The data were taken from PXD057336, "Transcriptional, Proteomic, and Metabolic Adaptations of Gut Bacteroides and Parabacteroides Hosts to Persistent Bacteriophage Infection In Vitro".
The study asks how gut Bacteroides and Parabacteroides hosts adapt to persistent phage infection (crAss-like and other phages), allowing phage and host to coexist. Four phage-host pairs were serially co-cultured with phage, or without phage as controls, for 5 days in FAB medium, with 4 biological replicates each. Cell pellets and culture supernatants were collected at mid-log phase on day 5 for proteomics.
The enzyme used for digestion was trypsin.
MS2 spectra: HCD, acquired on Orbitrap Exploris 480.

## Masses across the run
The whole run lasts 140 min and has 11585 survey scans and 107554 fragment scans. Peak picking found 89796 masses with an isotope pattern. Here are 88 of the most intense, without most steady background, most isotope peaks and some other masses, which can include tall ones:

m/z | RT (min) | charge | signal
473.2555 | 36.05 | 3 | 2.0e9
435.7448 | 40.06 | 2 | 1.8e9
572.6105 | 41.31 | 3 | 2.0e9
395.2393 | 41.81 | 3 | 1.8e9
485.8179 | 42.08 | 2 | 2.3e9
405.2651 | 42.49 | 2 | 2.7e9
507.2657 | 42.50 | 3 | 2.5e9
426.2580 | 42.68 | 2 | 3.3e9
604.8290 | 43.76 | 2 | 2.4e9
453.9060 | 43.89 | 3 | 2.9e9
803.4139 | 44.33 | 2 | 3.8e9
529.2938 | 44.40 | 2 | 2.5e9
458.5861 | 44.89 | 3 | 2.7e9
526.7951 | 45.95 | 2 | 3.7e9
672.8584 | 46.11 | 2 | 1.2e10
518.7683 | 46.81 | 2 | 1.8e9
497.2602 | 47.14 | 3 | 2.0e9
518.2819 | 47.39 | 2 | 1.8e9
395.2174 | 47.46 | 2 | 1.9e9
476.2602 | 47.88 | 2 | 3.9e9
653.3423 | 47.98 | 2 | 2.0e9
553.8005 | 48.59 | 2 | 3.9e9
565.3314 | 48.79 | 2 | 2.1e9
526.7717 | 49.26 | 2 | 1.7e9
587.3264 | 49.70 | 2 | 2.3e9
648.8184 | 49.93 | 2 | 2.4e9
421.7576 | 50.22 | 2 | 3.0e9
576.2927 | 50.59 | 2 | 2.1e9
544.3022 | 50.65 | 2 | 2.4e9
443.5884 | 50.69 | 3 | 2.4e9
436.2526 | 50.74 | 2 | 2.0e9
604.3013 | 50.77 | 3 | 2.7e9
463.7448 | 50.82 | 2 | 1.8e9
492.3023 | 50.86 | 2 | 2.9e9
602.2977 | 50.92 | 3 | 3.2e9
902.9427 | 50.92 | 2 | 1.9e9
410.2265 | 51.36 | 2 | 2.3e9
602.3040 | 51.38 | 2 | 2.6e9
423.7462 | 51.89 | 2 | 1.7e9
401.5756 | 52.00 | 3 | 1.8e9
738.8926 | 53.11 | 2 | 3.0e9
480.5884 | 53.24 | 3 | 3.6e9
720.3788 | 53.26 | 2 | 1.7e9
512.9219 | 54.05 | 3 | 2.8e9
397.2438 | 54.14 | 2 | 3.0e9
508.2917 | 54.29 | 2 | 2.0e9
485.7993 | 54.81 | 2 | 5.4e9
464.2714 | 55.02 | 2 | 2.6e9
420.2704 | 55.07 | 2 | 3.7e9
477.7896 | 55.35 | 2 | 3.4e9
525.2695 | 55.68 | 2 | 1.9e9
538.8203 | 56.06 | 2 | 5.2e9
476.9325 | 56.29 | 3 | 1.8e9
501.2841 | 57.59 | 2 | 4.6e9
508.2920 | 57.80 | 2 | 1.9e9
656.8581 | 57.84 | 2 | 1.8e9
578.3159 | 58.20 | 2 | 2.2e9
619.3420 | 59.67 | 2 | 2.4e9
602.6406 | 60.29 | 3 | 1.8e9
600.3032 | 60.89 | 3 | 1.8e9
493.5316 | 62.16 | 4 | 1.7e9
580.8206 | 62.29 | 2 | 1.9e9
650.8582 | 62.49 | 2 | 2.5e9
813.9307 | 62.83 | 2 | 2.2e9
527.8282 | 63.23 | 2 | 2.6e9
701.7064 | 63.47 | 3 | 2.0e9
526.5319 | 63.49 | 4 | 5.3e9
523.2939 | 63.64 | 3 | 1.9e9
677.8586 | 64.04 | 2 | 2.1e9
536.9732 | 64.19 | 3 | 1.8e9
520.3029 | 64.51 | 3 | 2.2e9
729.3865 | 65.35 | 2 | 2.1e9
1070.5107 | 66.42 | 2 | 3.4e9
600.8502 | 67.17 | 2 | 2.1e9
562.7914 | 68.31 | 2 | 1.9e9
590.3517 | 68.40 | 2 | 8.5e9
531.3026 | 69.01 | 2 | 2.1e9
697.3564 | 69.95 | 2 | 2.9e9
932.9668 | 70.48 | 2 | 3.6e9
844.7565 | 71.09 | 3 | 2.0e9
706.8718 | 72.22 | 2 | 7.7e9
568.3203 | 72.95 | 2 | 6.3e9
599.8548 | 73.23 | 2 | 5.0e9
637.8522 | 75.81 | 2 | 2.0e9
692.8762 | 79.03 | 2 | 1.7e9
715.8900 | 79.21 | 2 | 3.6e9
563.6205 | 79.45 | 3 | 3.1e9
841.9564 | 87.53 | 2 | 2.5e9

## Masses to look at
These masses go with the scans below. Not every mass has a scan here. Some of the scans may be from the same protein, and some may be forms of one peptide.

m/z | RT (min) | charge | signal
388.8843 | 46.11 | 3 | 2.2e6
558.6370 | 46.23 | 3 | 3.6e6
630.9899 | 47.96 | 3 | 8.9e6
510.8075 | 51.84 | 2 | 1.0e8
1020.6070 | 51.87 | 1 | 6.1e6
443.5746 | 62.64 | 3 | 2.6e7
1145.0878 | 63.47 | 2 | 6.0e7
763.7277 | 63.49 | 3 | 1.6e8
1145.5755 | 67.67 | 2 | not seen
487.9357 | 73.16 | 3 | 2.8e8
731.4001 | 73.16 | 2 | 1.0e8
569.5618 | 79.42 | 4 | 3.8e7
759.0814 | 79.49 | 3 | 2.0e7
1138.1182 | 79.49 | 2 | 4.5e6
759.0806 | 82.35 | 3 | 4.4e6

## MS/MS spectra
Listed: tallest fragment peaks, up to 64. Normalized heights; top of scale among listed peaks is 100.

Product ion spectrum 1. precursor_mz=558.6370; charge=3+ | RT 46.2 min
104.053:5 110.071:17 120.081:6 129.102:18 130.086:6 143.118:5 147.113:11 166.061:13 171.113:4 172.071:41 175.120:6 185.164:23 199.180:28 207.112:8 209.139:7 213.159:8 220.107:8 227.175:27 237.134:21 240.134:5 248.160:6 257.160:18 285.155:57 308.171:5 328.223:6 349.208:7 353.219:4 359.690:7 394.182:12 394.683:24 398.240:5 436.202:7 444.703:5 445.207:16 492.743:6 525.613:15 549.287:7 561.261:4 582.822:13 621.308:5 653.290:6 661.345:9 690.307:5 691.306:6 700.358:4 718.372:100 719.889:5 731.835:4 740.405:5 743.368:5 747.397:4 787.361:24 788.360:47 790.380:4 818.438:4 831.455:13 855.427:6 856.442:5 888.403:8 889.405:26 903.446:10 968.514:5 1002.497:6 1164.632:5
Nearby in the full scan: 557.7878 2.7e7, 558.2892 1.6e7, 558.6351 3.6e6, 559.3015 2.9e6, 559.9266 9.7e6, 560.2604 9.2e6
Best candidate: VHATTPVLDHVNAATK (fairly confident)
Interpreted peaks:
104.053 5 unknown
110.071 17 Imm-H
120.081 6 unknown
129.102 18 y1-H2O
130.086 6 y1-NH3
143.118 5 unknown
147.113 11 y1
166.061 13 unknown
171.113 4 unknown
172.071 41 unknown
175.120 6 unknown
185.164 23 unknown
199.180 28 unknown
207.112 8 unknown
209.139 7 a2
213.159 8 unknown
220.107 8 unknown
227.175 27 unknown
237.134 21 b2
240.134 5 unknown
248.160 6 y2
257.160 18 unknown
285.155 57 unknown
308.171 5 b3
328.223 6 unknown
349.208 7 unknown
353.219 4 unknown
359.690 7 unknown
394.182 12 unknown
394.683 24 unknown
398.240 5 unknown
436.202 7 unknown
444.703 5 unknown
445.207 16 unknown
492.743 6 unknown
525.613 15 y15 3+
549.287 7 unknown
561.261 4 unknown
582.822 13 y11 2+
621.308 5 unknown
653.290 6 unknown
661.345 9 unknown
690.307 5 unknown
691.306 6 unknown
700.358 4 unknown
718.372 100 unknown
719.889 5 unknown
731.835 4 unknown
740.405 5 y7
743.368 5 unknown
747.397 4 unknown
787.361 24 unknown
788.360 47 unknown
790.380 4 unknown
818.438 4 unknown
831.455 13 unknown
855.427 6 y8
856.442 5 unknown
888.403 8 unknown
889.405 26 unknown
903.446 10 unknown
968.514 5 y9
1002.497 6 unknown
1164.632 5 y11

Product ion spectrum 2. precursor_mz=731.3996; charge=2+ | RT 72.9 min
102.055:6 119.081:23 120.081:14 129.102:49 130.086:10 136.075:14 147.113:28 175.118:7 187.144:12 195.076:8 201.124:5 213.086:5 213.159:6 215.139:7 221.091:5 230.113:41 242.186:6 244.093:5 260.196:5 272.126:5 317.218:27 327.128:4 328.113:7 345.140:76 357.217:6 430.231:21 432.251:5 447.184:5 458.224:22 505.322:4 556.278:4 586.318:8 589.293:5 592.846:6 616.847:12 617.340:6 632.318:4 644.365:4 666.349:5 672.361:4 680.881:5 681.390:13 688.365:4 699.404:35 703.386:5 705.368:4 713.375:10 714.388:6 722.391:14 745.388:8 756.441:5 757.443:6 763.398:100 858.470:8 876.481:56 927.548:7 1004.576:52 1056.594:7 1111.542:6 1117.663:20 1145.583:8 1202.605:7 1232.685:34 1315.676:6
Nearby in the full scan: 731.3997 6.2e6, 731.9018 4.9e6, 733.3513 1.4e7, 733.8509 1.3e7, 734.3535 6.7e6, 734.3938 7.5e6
Best candidate: TQDIKLPSFDGLK (confident)
Interpreted peaks:
102.055 6 unknown
119.081 23 unknown
120.081 14 Imm-F
129.102 49 y1-H2O
130.086 10 y1-NH3
136.075 14 unknown
147.113 28 y1
175.118 7 unknown
187.144 12 unknown
195.076 8 unknown
201.124 5 unknown
213.086 5 b2-NH3
213.159 6 unknown
215.139 7 unknown
221.091 5 unknown
230.113 41 b2
242.186 6 y2-H2O
244.093 5 int. QD
260.196 5 y2
272.126 5 unknown
317.218 27 y3
327.128 4 b3-H2O
328.113 7 b3-NH3
345.140 76 b3
357.217 6 unknown
430.231 21 y8-NH3 2+
432.251 5 unknown
447.184 5 int. PSFD
458.224 22 b4
505.322 4 unknown
556.278 4 unknown
586.318 8 b5
589.293 5 unknown
592.846 6 unknown
616.847 12 y11 2+
617.340 6 unknown
632.318 4 unknown
644.365 4 unknown
666.349 5 y6
672.361 4 y12-NH3 2+
680.881 5 y12 2+
681.390 13 b6-H2O
688.365 4 unknown
699.404 35 b6
703.386 5 unknown
705.368 4 unknown
713.375 10 unknown
714.388 6 unknown
722.391 14 p-H2O 2+
745.388 8 y7-H2O
756.441 5 unknown
757.443 6 unknown
763.398 100 y7
858.470 8 y8-H2O
876.481 56 y8
927.548 7 unknown
1004.576 52 y9
1056.594 7 unknown
1111.542 6 unknown
1117.663 20 y10
1145.583 8 b10
1202.605 7 b11
1232.685 34 y11
1315.676 6 b12

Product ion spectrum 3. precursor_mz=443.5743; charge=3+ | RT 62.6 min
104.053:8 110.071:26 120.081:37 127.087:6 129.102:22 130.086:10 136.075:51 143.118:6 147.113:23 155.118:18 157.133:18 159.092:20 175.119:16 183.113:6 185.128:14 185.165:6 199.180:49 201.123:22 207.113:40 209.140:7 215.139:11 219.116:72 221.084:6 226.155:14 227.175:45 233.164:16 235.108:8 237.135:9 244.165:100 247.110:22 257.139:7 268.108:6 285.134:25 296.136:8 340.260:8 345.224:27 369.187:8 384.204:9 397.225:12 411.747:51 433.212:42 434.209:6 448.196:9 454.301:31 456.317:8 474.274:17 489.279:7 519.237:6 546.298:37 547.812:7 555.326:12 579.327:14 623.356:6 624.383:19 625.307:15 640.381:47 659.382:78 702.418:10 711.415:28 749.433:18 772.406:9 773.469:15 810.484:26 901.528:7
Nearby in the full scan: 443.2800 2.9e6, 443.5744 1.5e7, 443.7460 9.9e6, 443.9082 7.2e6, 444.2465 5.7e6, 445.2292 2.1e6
Best candidate: AYFHVSPS(-18.01)IGIR (leaning); alternatively AYFHVS(-18.01)PSIGIR (doubtful)
Too few site-determining ions to place the modification firmly.
Interpreted peaks, assuming the first:
104.053 8 unknown
110.071 26 Imm-H
120.081 37 Imm-F
127.087 6 unknown
129.102 22 unknown
130.086 10 unknown
136.075 51 Imm-Y
143.118 6 unknown
147.113 23 unknown
155.118 18 unknown
157.133 18 unknown
159.092 20 unknown
175.119 16 y1
183.113 6 unknown
185.128 14 unknown
185.165 6 unknown
199.180 49 unknown
201.123 22 unknown
207.113 40 a2
209.140 7 unknown
215.139 11 unknown
219.116 72 unknown
221.084 6 unknown
226.155 14 unknown
227.175 45 unknown
233.164 16 unknown
235.108 8 b2
237.135 9 unknown
244.165 100 unknown
247.110 22 unknown
257.139 7 unknown
268.108 6 unknown
285.134 25 unknown
296.136 8 unknown
340.260 8 unknown
345.224 27 y3
369.187 8 unknown
384.204 9 int. FHV
397.225 12 unknown
411.747 51 unknown
433.212 42 unknown
434.209 6 unknown
448.196 9 int. YFH
454.301 31 unknown
456.317 8 unknown
474.274 17 y9 2+
489.279 7 unknown
519.237 6 b4
546.298 37 unknown
547.812 7 y10 2+
555.326 12 unknown
579.327 14 unknown
623.356 6 unknown
624.383 19 y6
625.307 15 unknown
640.381 47 unknown
659.382 78 unknown
702.418 10 unknown
711.415 28 y7
749.433 18 unknown
772.406 9 unknown
773.469 15 unknown
810.484 26 y8
901.528 7 unknown

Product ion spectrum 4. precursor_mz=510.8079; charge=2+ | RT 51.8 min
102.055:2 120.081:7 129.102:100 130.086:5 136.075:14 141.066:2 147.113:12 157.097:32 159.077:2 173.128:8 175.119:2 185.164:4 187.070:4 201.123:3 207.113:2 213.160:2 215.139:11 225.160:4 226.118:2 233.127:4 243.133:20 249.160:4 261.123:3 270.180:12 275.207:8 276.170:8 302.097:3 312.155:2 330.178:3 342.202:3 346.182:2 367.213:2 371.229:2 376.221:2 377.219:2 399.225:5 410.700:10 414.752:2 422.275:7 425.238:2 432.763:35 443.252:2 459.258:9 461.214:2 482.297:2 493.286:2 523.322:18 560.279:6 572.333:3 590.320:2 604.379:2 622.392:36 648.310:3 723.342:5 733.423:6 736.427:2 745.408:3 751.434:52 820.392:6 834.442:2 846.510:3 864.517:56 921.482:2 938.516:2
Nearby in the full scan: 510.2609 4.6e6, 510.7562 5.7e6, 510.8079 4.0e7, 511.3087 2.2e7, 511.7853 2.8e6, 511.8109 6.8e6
Best candidate: GVLEVTFKK (confident)
Interpreted peaks:
102.055 2 Imm-E
120.081 7 Imm-F
129.102 100 a2
130.086 5 y1-NH3
136.075 14 unknown
141.066 2 unknown
147.113 12 y1
157.097 32 b2
159.077 2 unknown
173.128 8 int. VT-CO
175.119 2 unknown
185.164 4 int. VL-CO
187.070 4 unknown
201.123 3 int. VT
207.113 2 unknown
213.160 2 int. VL
215.139 11 int. LE-CO
225.160 4 unknown
226.118 2 unknown
233.127 4 unknown
243.133 20 int. LE
249.160 4 unknown
261.123 3 unknown
270.180 12 b3
275.207 8 y2
276.170 8 int. FK
302.097 3 unknown
312.155 2 unknown
330.178 3 unknown
342.202 3 int. VLE
346.182 2 unknown
367.213 2 y6-H2O 2+
371.229 2 a4
376.221 2 y6 2+
377.219 2 int. TFK
399.225 5 b4
410.700 10 unknown
414.752 2 unknown
422.275 7 y3
425.238 2 unknown
432.763 35 y7 2+
443.252 2 int. LEVT
459.258 9 unknown
461.214 2 unknown
482.297 2 y8 2+
493.286 2 unknown
523.322 18 y4
560.279 6 unknown
572.333 3 unknown
590.320 2 unknown
604.379 2 y5-H2O
622.392 36 y5
648.310 3 unknown
723.342 5 unknown
733.423 6 y6-H2O
736.427 2 unknown
745.408 3 unknown
751.434 52 y6
820.392 6 unknown
834.442 2 unknown
846.510 3 y7-H2O
864.517 56 y7
921.482 2 unknown
938.516 2 unknown

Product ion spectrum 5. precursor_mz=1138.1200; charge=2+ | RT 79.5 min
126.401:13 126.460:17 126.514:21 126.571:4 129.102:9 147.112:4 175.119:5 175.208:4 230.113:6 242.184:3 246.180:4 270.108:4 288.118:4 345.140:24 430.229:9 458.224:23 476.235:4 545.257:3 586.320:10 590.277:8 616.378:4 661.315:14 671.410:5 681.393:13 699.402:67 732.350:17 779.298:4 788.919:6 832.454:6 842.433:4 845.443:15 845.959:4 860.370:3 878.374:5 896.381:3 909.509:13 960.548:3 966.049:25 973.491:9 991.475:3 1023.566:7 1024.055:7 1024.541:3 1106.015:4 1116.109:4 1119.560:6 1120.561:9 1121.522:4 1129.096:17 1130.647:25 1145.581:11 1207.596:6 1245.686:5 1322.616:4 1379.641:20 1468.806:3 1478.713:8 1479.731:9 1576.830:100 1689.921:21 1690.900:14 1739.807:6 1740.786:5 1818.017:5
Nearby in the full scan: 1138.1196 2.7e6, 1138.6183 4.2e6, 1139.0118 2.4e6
Relative to scan 2, the neutral mass is about 813.44 Da heavier. Recurring here: that scan's b2, b3, b4, b5, b6 and b10. Moved by the same mass: scan 2's y1 to 960.548 (y8 here), y3 to 1130.647 (y10 here), y7 to 1576.830 (y14 here), y8 to 1689.921 (y15 here), y9 to 1818.017 (y16 here).
Best candidate: TQDIKLPSFDGLKSENIITR (confident)
Interpreted peaks:
126.401 13 unknown
126.460 17 unknown
126.514 21 unknown
126.571 4 unknown
129.102 9 unknown
147.112 4 unknown
175.119 5 y1
175.208 4 unknown
230.113 6 b2
242.184 3 int. IK
246.180 4 unknown
270.108 4 unknown
288.118 4 unknown
345.140 24 b3
430.229 9 a4
458.224 23 b4
476.235 4 unknown
545.257 3 unknown
586.320 10 b5
590.277 8 unknown
616.378 4 y5
661.315 14 unknown
671.410 5 a6
681.393 13 b6-H2O
699.402 67 b6
732.350 17 unknown
779.298 4 unknown
788.919 6 y14 2+
832.454 6 y7
842.433 4 unknown
845.443 15 unknown
845.959 4 unknown
860.370 3 unknown
878.374 5 unknown
896.381 3 unknown
909.509 13 y16 2+
960.548 3 y8
966.049 25 y17 2+
973.491 9 unknown
991.475 3 unknown
1023.566 7 y18 2+
1024.055 7 unknown
1024.541 3 unknown
1106.015 4 unknown
1116.109 4 unknown
1119.560 6 unknown
1120.561 9 unknown
1121.522 4 unknown
1129.096 17 unknown
1130.647 25 y10
1145.581 11 b10
1207.596 6 unknown
1245.686 5 y11
1322.616 4 unknown
1379.641 20 unknown
1468.806 3 unknown
1478.713 8 unknown
1479.731 9 unknown
1576.830 100 y14
1689.921 21 y15
1690.900 14 unknown
1739.807 6 unknown
1740.786 5 unknown
1818.017 5 y16

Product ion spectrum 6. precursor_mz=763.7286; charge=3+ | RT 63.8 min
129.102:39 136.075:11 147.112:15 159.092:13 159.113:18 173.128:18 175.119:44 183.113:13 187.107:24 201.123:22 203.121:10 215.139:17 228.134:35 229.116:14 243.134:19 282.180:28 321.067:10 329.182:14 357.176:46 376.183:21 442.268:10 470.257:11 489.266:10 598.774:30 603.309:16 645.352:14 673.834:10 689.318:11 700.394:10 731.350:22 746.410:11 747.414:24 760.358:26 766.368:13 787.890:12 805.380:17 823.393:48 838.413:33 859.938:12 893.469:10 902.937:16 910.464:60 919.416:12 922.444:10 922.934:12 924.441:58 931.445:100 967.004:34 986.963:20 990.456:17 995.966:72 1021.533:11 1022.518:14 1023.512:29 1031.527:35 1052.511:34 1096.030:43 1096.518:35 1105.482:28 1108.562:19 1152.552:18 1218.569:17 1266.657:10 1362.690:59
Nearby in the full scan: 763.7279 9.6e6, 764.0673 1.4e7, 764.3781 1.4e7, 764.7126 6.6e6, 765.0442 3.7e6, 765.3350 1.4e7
Best candidate: AGVEITNNKPIEVTGYNINDK (confident)
Interpreted peaks:
129.102 39 y1-H2O
136.075 11 Imm-Y
147.112 15 y1
159.092 13 unknown
159.113 18 unknown
173.128 18 unknown
175.119 44 unknown
183.113 13 unknown
187.107 24 unknown
201.123 22 unknown
203.121 10 unknown
215.139 17 unknown
228.134 35 b3
229.116 14 unknown
243.134 19 unknown
282.180 28 unknown
321.067 10 unknown
329.182 14 a4
357.176 46 b4
376.183 21 y3
442.268 10 a5
470.257 11 b5
489.266 10 y4
598.774 30 unknown
603.309 16 y5
645.352 14 unknown
673.834 10 unknown
689.318 11 unknown
700.394 10 unknown
731.350 22 unknown
746.410 11 unknown
747.414 24 unknown
760.358 26 unknown
766.368 13 y6
787.890 12 unknown
805.380 17 y7-H2O
823.393 48 y7
838.413 33 unknown
859.938 12 y15 2+
893.469 10 unknown
902.937 16 unknown
910.464 60 y16 2+
919.416 12 unknown
922.444 10 unknown
922.934 12 unknown
924.441 58 y8
931.445 100 unknown
967.004 34 y17 2+
986.963 20 unknown
990.456 17 unknown
995.966 72 unknown
1021.533 11 unknown
1022.518 14 y18-H2O 2+
1023.512 29 y9
1031.527 35 y18 2+
1052.511 34 unknown
1096.030 43 unknown
1096.518 35 unknown
1105.482 28 unknown
1108.562 19 unknown
1152.552 18 y10
1218.569 17 unknown
1266.657 10 b12
1362.690 59 y12
Another precursor seems to contribute: VSLEGETIDKIDANC(+57.02)GYIHR/3 at m/z 764.04, with y1 175.119, b2 187.107, y7 919.416, y8 990.456, y9 1105.482, y10 1218.569

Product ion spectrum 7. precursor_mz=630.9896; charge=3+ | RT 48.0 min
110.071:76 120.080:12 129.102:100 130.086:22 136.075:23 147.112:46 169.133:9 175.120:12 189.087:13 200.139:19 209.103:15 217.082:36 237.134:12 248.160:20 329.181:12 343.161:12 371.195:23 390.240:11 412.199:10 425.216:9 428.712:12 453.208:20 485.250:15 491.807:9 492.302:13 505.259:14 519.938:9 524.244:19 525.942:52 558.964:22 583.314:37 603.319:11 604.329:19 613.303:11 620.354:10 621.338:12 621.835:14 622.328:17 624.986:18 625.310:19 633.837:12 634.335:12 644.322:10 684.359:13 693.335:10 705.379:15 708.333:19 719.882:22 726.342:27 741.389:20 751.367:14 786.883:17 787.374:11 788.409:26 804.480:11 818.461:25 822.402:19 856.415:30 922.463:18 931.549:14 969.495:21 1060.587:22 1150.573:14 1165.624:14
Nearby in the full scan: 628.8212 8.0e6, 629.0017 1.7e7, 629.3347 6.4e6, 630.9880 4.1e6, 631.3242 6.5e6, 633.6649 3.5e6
Best candidate: SEVHATTPVLDHVN(+0.98)AATK (confident)
Interpreted peaks:
110.071 76 Imm-H
120.080 12 unknown
129.102 100 y1-H2O
130.086 22 y1-NH3
136.075 23 unknown
147.112 46 y1
169.133 9 unknown
175.120 12 unknown
189.087 13 a2
200.139 19 unknown
209.103 15 int. HA
217.082 36 b2
237.134 12 int. VH
248.160 20 y2
329.181 12 unknown
343.161 12 unknown
371.195 23 y7 2+
390.240 11 y4
412.199 10 b8 2+
425.216 9 a4
428.712 12 y8 2+
453.208 20 b4
485.250 15 y9 2+
491.807 9 unknown
492.302 13 unknown
505.259 14 y5
519.938 9 unknown
524.244 19 b5
525.942 52 y15 3+
558.964 22 y16 3+
583.314 37 y11 2+
603.319 11 unknown
604.329 19 y6
613.303 11 unknown
620.354 10 unknown
621.338 12 unknown
621.835 14 unknown
622.328 17 unknown
624.986 18 p-H2O 3+
625.310 19 p-NH3 3+
633.837 12 y12 2+
634.335 12 y12 2+ iso1
644.322 10 b12 2+
684.359 13 y13 2+
693.335 10 unknown
705.379 15 unknown
708.333 19 b7-H2O
719.882 22 y14 2+
726.342 27 b7
741.389 20 y7
751.367 14 b14 2+
786.883 17 b15 2+
787.374 11 unknown
788.409 26 y15 2+
804.480 11 unknown
818.461 25 unknown
822.402 19 b16 2+
856.415 30 y8
922.463 18 b9
931.549 14 unknown
969.495 21 y9
1060.587 22 unknown
1150.573 14 b11
1165.624 14 y11

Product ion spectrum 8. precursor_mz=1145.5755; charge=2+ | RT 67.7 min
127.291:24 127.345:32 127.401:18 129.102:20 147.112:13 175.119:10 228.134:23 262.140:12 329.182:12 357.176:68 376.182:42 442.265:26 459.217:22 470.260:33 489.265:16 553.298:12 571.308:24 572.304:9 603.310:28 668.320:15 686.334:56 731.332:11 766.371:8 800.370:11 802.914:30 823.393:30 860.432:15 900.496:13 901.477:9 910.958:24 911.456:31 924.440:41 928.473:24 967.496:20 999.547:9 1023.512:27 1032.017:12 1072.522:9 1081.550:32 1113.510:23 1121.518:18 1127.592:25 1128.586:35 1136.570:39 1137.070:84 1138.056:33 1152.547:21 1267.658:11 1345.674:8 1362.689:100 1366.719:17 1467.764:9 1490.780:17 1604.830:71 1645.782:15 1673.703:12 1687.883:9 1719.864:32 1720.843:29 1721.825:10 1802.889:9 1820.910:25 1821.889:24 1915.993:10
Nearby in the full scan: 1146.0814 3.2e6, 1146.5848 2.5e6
Against scan 6, the neutral mass is about 0.97 Da heavier. The peaks in common include scan 6's y4, y5, y6, y7, y8, y9, y10 and y12. Shifted by that mass, divided by the ion's charge: that scan's b12 to 1267.658, y15 2+ to 860.432, y16 2+ to 910.958, y17 2+ to 967.496, y18 2+ to 1032.017.
Best candidate: AGVEITN(+0.98)NKPIEVTGYNINDK (confident)
Interpreted peaks:
127.291 24 unknown
127.345 32 unknown
127.401 18 unknown
129.102 20 y1-H2O
147.112 13 y1
175.119 10 unknown
228.134 23 b3
262.140 12 y2
329.182 12 a4
357.176 68 b4
376.182 42 y3
442.265 26 a5
459.217 22 int. TN(+0.98)NK
470.260 33 b5
489.265 16 y4
553.298 12 b6-H2O
571.308 24 b6
572.304 9 unknown
603.310 28 y5
668.320 15 b7-H2O
686.334 56 b7
731.332 11 unknown
766.371 8 y6
800.370 11 b8
802.914 30 y14 2+
823.393 30 y7
860.432 15 y15 2+
900.496 13 unknown
901.477 9 unknown
910.958 24 y16 2+
911.456 31 y16 2+ iso1
924.440 41 y8
928.473 24 b9
967.496 20 y17 2+
999.547 9 unknown
1023.512 27 y9
1032.017 12 y18 2+
1072.522 9 b20 2+
1081.550 32 y19 2+
1113.510 23 unknown
1121.518 18 unknown
1127.592 25 unknown
1128.586 35 unknown
1136.570 39 p-H2O 2+
1137.070 84 p-NH3 2+
1138.056 33 unknown
1152.547 21 y10
1267.658 11 b12
1345.674 8 y12-NH3
1362.689 100 y12
1366.719 17 b13
1467.764 9 b14
1490.780 17 y13
1604.830 71 y14
1645.782 15 unknown
1673.703 12 unknown
1687.883 9 unknown
1719.864 32 y15
1720.843 29 unknown
1721.825 10 unknown
1802.889 9 y16-H2O
1820.910 25 y16
1821.889 24 unknown
1915.993 10 unknown

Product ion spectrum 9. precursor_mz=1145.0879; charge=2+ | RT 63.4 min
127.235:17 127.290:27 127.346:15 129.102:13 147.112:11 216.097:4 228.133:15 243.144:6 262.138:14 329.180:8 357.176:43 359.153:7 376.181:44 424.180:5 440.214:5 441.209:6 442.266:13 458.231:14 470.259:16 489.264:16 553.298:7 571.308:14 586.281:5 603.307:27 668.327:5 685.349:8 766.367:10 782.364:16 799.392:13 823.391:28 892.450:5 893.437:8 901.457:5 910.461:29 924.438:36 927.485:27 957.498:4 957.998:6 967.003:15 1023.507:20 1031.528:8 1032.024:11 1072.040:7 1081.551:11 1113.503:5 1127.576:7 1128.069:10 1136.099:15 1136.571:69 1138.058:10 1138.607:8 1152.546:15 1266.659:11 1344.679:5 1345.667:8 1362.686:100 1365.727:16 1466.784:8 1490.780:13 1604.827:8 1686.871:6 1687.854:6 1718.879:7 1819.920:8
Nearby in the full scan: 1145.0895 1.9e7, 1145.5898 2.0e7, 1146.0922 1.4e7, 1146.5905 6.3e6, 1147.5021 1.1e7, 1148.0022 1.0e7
Same neutral mass as scan 6, in a different charge state and at about the same time. The peaks in common include that scan's y7, y8, y9, y10, y12, y16 2+, y17 2+ and y18 2+.
Best candidate: AGVEITNNKPIEVTGYNINDK (confident)
Interpreted peaks:
127.235 17 unknown
127.290 27 unknown
127.346 15 unknown
129.102 13 y1-H2O
147.112 11 y1
216.097 4 int. TN
228.133 15 b3
243.144 6 int. NK
262.138 14 y2
329.180 8 a4
357.176 43 b4
359.153 7 y3-NH3
376.181 44 y3
424.180 5 unknown
440.214 5 unknown
441.209 6 unknown
442.266 13 a5
458.231 14 int. TNNK
470.259 16 b5
489.264 16 y4
553.298 7 b6-H2O
571.308 14 b6
586.281 5 y5-NH3
603.307 27 y5
668.327 5 b7-NH3
685.349 8 b7
766.367 10 y6
782.364 16 b8-NH3
799.392 13 b8
823.391 28 y7
892.450 5 b17-NH3 2+
893.437 8 unknown
901.457 5 y16-H2O 2+
910.461 29 y16 2+
924.438 36 y8
927.485 27 b9
957.498 4 b18 2+
957.998 6 y17-H2O 2+
967.003 15 y17 2+
1023.507 20 y9
1031.528 8 y18 2+
1032.024 11 y18 2+ iso1
1072.040 7 b20 2+
1081.551 11 unknown
1113.503 5 unknown
1127.576 7 unknown
1128.069 10 unknown
1136.099 15 unknown
1136.571 69 p-NH3 2+
1138.058 10 unknown
1138.607 8 unknown
1152.546 15 y10
1266.659 11 b12
1344.679 5 y12-H2O
1345.667 8 y12-NH3
1362.686 100 y12
1365.727 16 b13
1466.784 8 b14
1490.780 13 y13
1604.827 8 y14
1686.871 6 b16
1687.854 6 unknown
1718.879 7 y15
1819.920 8 y16

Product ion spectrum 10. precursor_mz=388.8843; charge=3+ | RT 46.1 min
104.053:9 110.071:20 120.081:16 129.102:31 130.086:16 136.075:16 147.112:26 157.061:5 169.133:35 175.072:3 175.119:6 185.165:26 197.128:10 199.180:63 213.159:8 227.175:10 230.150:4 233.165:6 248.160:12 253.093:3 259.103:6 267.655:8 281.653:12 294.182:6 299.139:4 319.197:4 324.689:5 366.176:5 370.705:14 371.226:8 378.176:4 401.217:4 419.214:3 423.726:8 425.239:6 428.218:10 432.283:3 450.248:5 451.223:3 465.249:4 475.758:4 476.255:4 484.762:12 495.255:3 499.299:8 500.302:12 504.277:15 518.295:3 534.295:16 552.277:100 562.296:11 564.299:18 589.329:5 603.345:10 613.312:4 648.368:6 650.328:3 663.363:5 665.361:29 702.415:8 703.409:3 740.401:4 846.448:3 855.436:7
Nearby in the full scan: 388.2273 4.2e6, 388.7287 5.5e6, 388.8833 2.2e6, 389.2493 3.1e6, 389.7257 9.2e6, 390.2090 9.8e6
Against scan 1, the neutral mass is about 509.26 Da lighter. Recurring here: that scan's y1, y2, y7 and y8.
Best candidate: PVLDHVNAATK (confident)
Interpreted peaks:
104.053 9 unknown
110.071 20 Imm-H
120.081 16 unknown
129.102 31 y1-H2O
130.086 16 y1-NH3
136.075 16 unknown
147.112 26 y1
157.061 5 unknown
169.133 35 a2
175.072 3 unknown
175.119 6 unknown
185.165 26 unknown
197.128 10 b2
199.180 63 unknown
213.159 8 unknown
227.175 10 unknown
230.150 4 y2-H2O
233.165 6 unknown
248.160 12 y2
253.093 3 unknown
259.103 6 unknown
267.655 8 unknown
281.653 12 b5 2+
294.182 6 unknown
299.139 4 unknown
319.197 4 y3
324.689 5 unknown
366.176 5 int. LDH
370.705 14 y7 2+
371.226 8 unknown
378.176 4 unknown
401.217 4 unknown
419.214 3 y8-H2O 2+
423.726 8 b8 2+
425.239 6 b4
428.218 10 y8 2+
432.283 3 unknown
450.248 5 unknown
451.223 3 unknown
465.249 4 unknown
475.758 4 y9-H2O 2+
476.255 4 unknown
484.762 12 y9 2+
495.255 3 unknown
499.299 8 unknown
500.302 12 unknown
504.277 15 y5
518.295 3 unknown
534.295 16 y10 2+
552.277 100 unknown
562.296 11 b5
564.299 18 unknown
589.329 5 unknown
603.345 10 y6
613.312 4 unknown
648.368 6 unknown
650.328 3 unknown
663.363 5 unknown
665.361 29 unknown
702.415 8 unknown
703.409 3 unknown
740.401 4 y7
846.448 3 b8
855.436 7 y8

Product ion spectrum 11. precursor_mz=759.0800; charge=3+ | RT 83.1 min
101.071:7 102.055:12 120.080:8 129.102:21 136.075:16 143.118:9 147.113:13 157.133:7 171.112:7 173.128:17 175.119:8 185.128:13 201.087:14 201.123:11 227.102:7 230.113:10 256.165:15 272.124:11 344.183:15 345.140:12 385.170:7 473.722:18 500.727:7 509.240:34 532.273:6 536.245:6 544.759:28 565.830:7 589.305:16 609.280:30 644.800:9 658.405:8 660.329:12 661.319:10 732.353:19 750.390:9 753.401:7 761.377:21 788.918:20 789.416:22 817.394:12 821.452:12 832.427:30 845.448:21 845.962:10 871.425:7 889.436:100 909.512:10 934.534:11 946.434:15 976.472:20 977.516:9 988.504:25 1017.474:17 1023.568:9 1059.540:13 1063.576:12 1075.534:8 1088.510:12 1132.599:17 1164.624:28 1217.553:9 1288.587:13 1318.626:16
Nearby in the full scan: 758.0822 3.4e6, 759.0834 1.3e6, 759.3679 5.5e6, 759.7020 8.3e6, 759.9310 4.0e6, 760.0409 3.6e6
Same neutral mass as scan 5, in a different charge state, but 4 min later. Recurring here: scan 5's b2, b3, y1, y14 2+, y16 2+ and y18 2+.
Best candidate: TQDIKLPSFDGLKSENIITR (fairly confident)
Interpreted peaks:
101.071 7 Imm-Q
102.055 12 Imm-E
120.080 8 Imm-F
129.102 21 unknown
136.075 16 unknown
143.118 9 unknown
147.113 13 unknown
157.133 7 unknown
171.112 7 unknown
173.128 17 unknown
175.119 8 y1
185.128 13 unknown
201.087 14 unknown
201.123 11 unknown
227.102 7 unknown
230.113 10 b2
256.165 15 unknown
272.124 11 unknown
344.183 15 unknown
345.140 12 b3
385.170 7 unknown
473.722 18 unknown
500.727 7 unknown
509.240 34 unknown
532.273 6 unknown
536.245 6 unknown
544.759 28 unknown
565.830 7 y10 2+
589.305 16 unknown
609.280 30 unknown
644.800 9 unknown
658.405 8 unknown
660.329 12 unknown
661.319 10 unknown
732.353 19 unknown
750.390 9 unknown
753.401 7 p-NH3 3+
761.377 21 unknown
788.918 20 y14 2+
789.416 22 y14 2+ iso1
817.394 12 unknown
821.452 12 unknown
832.427 30 unknown
845.448 21 unknown
845.962 10 unknown
871.425 7 unknown
889.436 100 unknown
909.512 10 y16 2+
934.534 11 unknown
946.434 15 unknown
976.472 20 unknown
977.516 9 unknown
988.504 25 unknown
1017.474 17 unknown
1023.568 9 y18 2+
1059.540 13 unknown
1063.576 12 unknown
1075.534 8 unknown
1088.510 12 unknown
1132.599 17 unknown
1164.624 28 unknown
1217.553 9 unknown
1288.587 13 unknown
1318.626 16 unknown
Another precursor seems to contribute: NNFRDAVEAAEAVGATQDELR/3 at m/z 759.37, with y4 532.273, y5 660.329, y6 761.377, b7 817.394, y8 889.436, b8 946.434, y9 988.504, b9 1017.474, y10 1059.540, b10 1088.510, b11 1217.553, b12 1288.587

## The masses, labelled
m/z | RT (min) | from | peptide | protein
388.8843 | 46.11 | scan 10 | PVLDHVNAATK | Cell surface protein (A0AAQ0LIL2)
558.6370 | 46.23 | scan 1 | VHATTPVLDHVNAATK | Cell surface protein (A0AAQ0LIL2)
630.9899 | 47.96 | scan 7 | SEVHATTPVLDHVN(+0.98)AATK | Cell surface protein (A0AAQ0LIL2)
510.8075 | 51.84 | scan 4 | GVLEVTFKK | Cell surface protein (A0AAQ0LIL2)
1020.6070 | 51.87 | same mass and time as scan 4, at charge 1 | GVLEVTFKK | Cell surface protein (A0AAQ0LIL2)
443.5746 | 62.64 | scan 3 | AYFHVSPS(-18.01)IGIR (uncertain) | Cell surface protein (A0AAQ0LIL2), if the peptide is right
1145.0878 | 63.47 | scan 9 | AGVEITNNKPIEVTGYNINDK | Cell surface protein (A0AAQ0LIL2)
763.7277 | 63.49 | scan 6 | AGVEITNNKPIEVTGYNINDK | Cell surface protein (A0AAQ0LIL2)
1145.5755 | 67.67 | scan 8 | AGVEITN(+0.98)NKPIEVTGYNINDK | Cell surface protein (A0AAQ0LIL2)
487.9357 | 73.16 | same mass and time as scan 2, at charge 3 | TQDIKLPSFDGLK | Cell surface protein (A0AAQ0LIL2)
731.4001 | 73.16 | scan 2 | TQDIKLPSFDGLK | Cell surface protein (A0AAQ0LIL2)
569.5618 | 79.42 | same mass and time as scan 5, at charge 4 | TQDIKLPSFDGLKSENIITR | Cell surface protein (A0AAQ0LIL2)
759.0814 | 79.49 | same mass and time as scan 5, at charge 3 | TQDIKLPSFDGLKSENIITR | Cell surface protein (A0AAQ0LIL2)
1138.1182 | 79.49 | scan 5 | TQDIKLPSFDGLKSENIITR | Cell surface protein (A0AAQ0LIL2)
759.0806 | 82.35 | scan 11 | TQDIKLPSFDGLKSENIITR | Cell surface protein (A0AAQ0LIL2)

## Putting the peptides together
- Scans 1, 2, 4, 5, 6, 7, 8, 9, 10 and 11: 7 peptides of Cell surface protein (DWX27_23740, A0AAQ0LIL2, Bacteroides intestinalis). These scans cover residues 204-221 and 244-293 of its 1050 residues. Scan 3 may belong here too.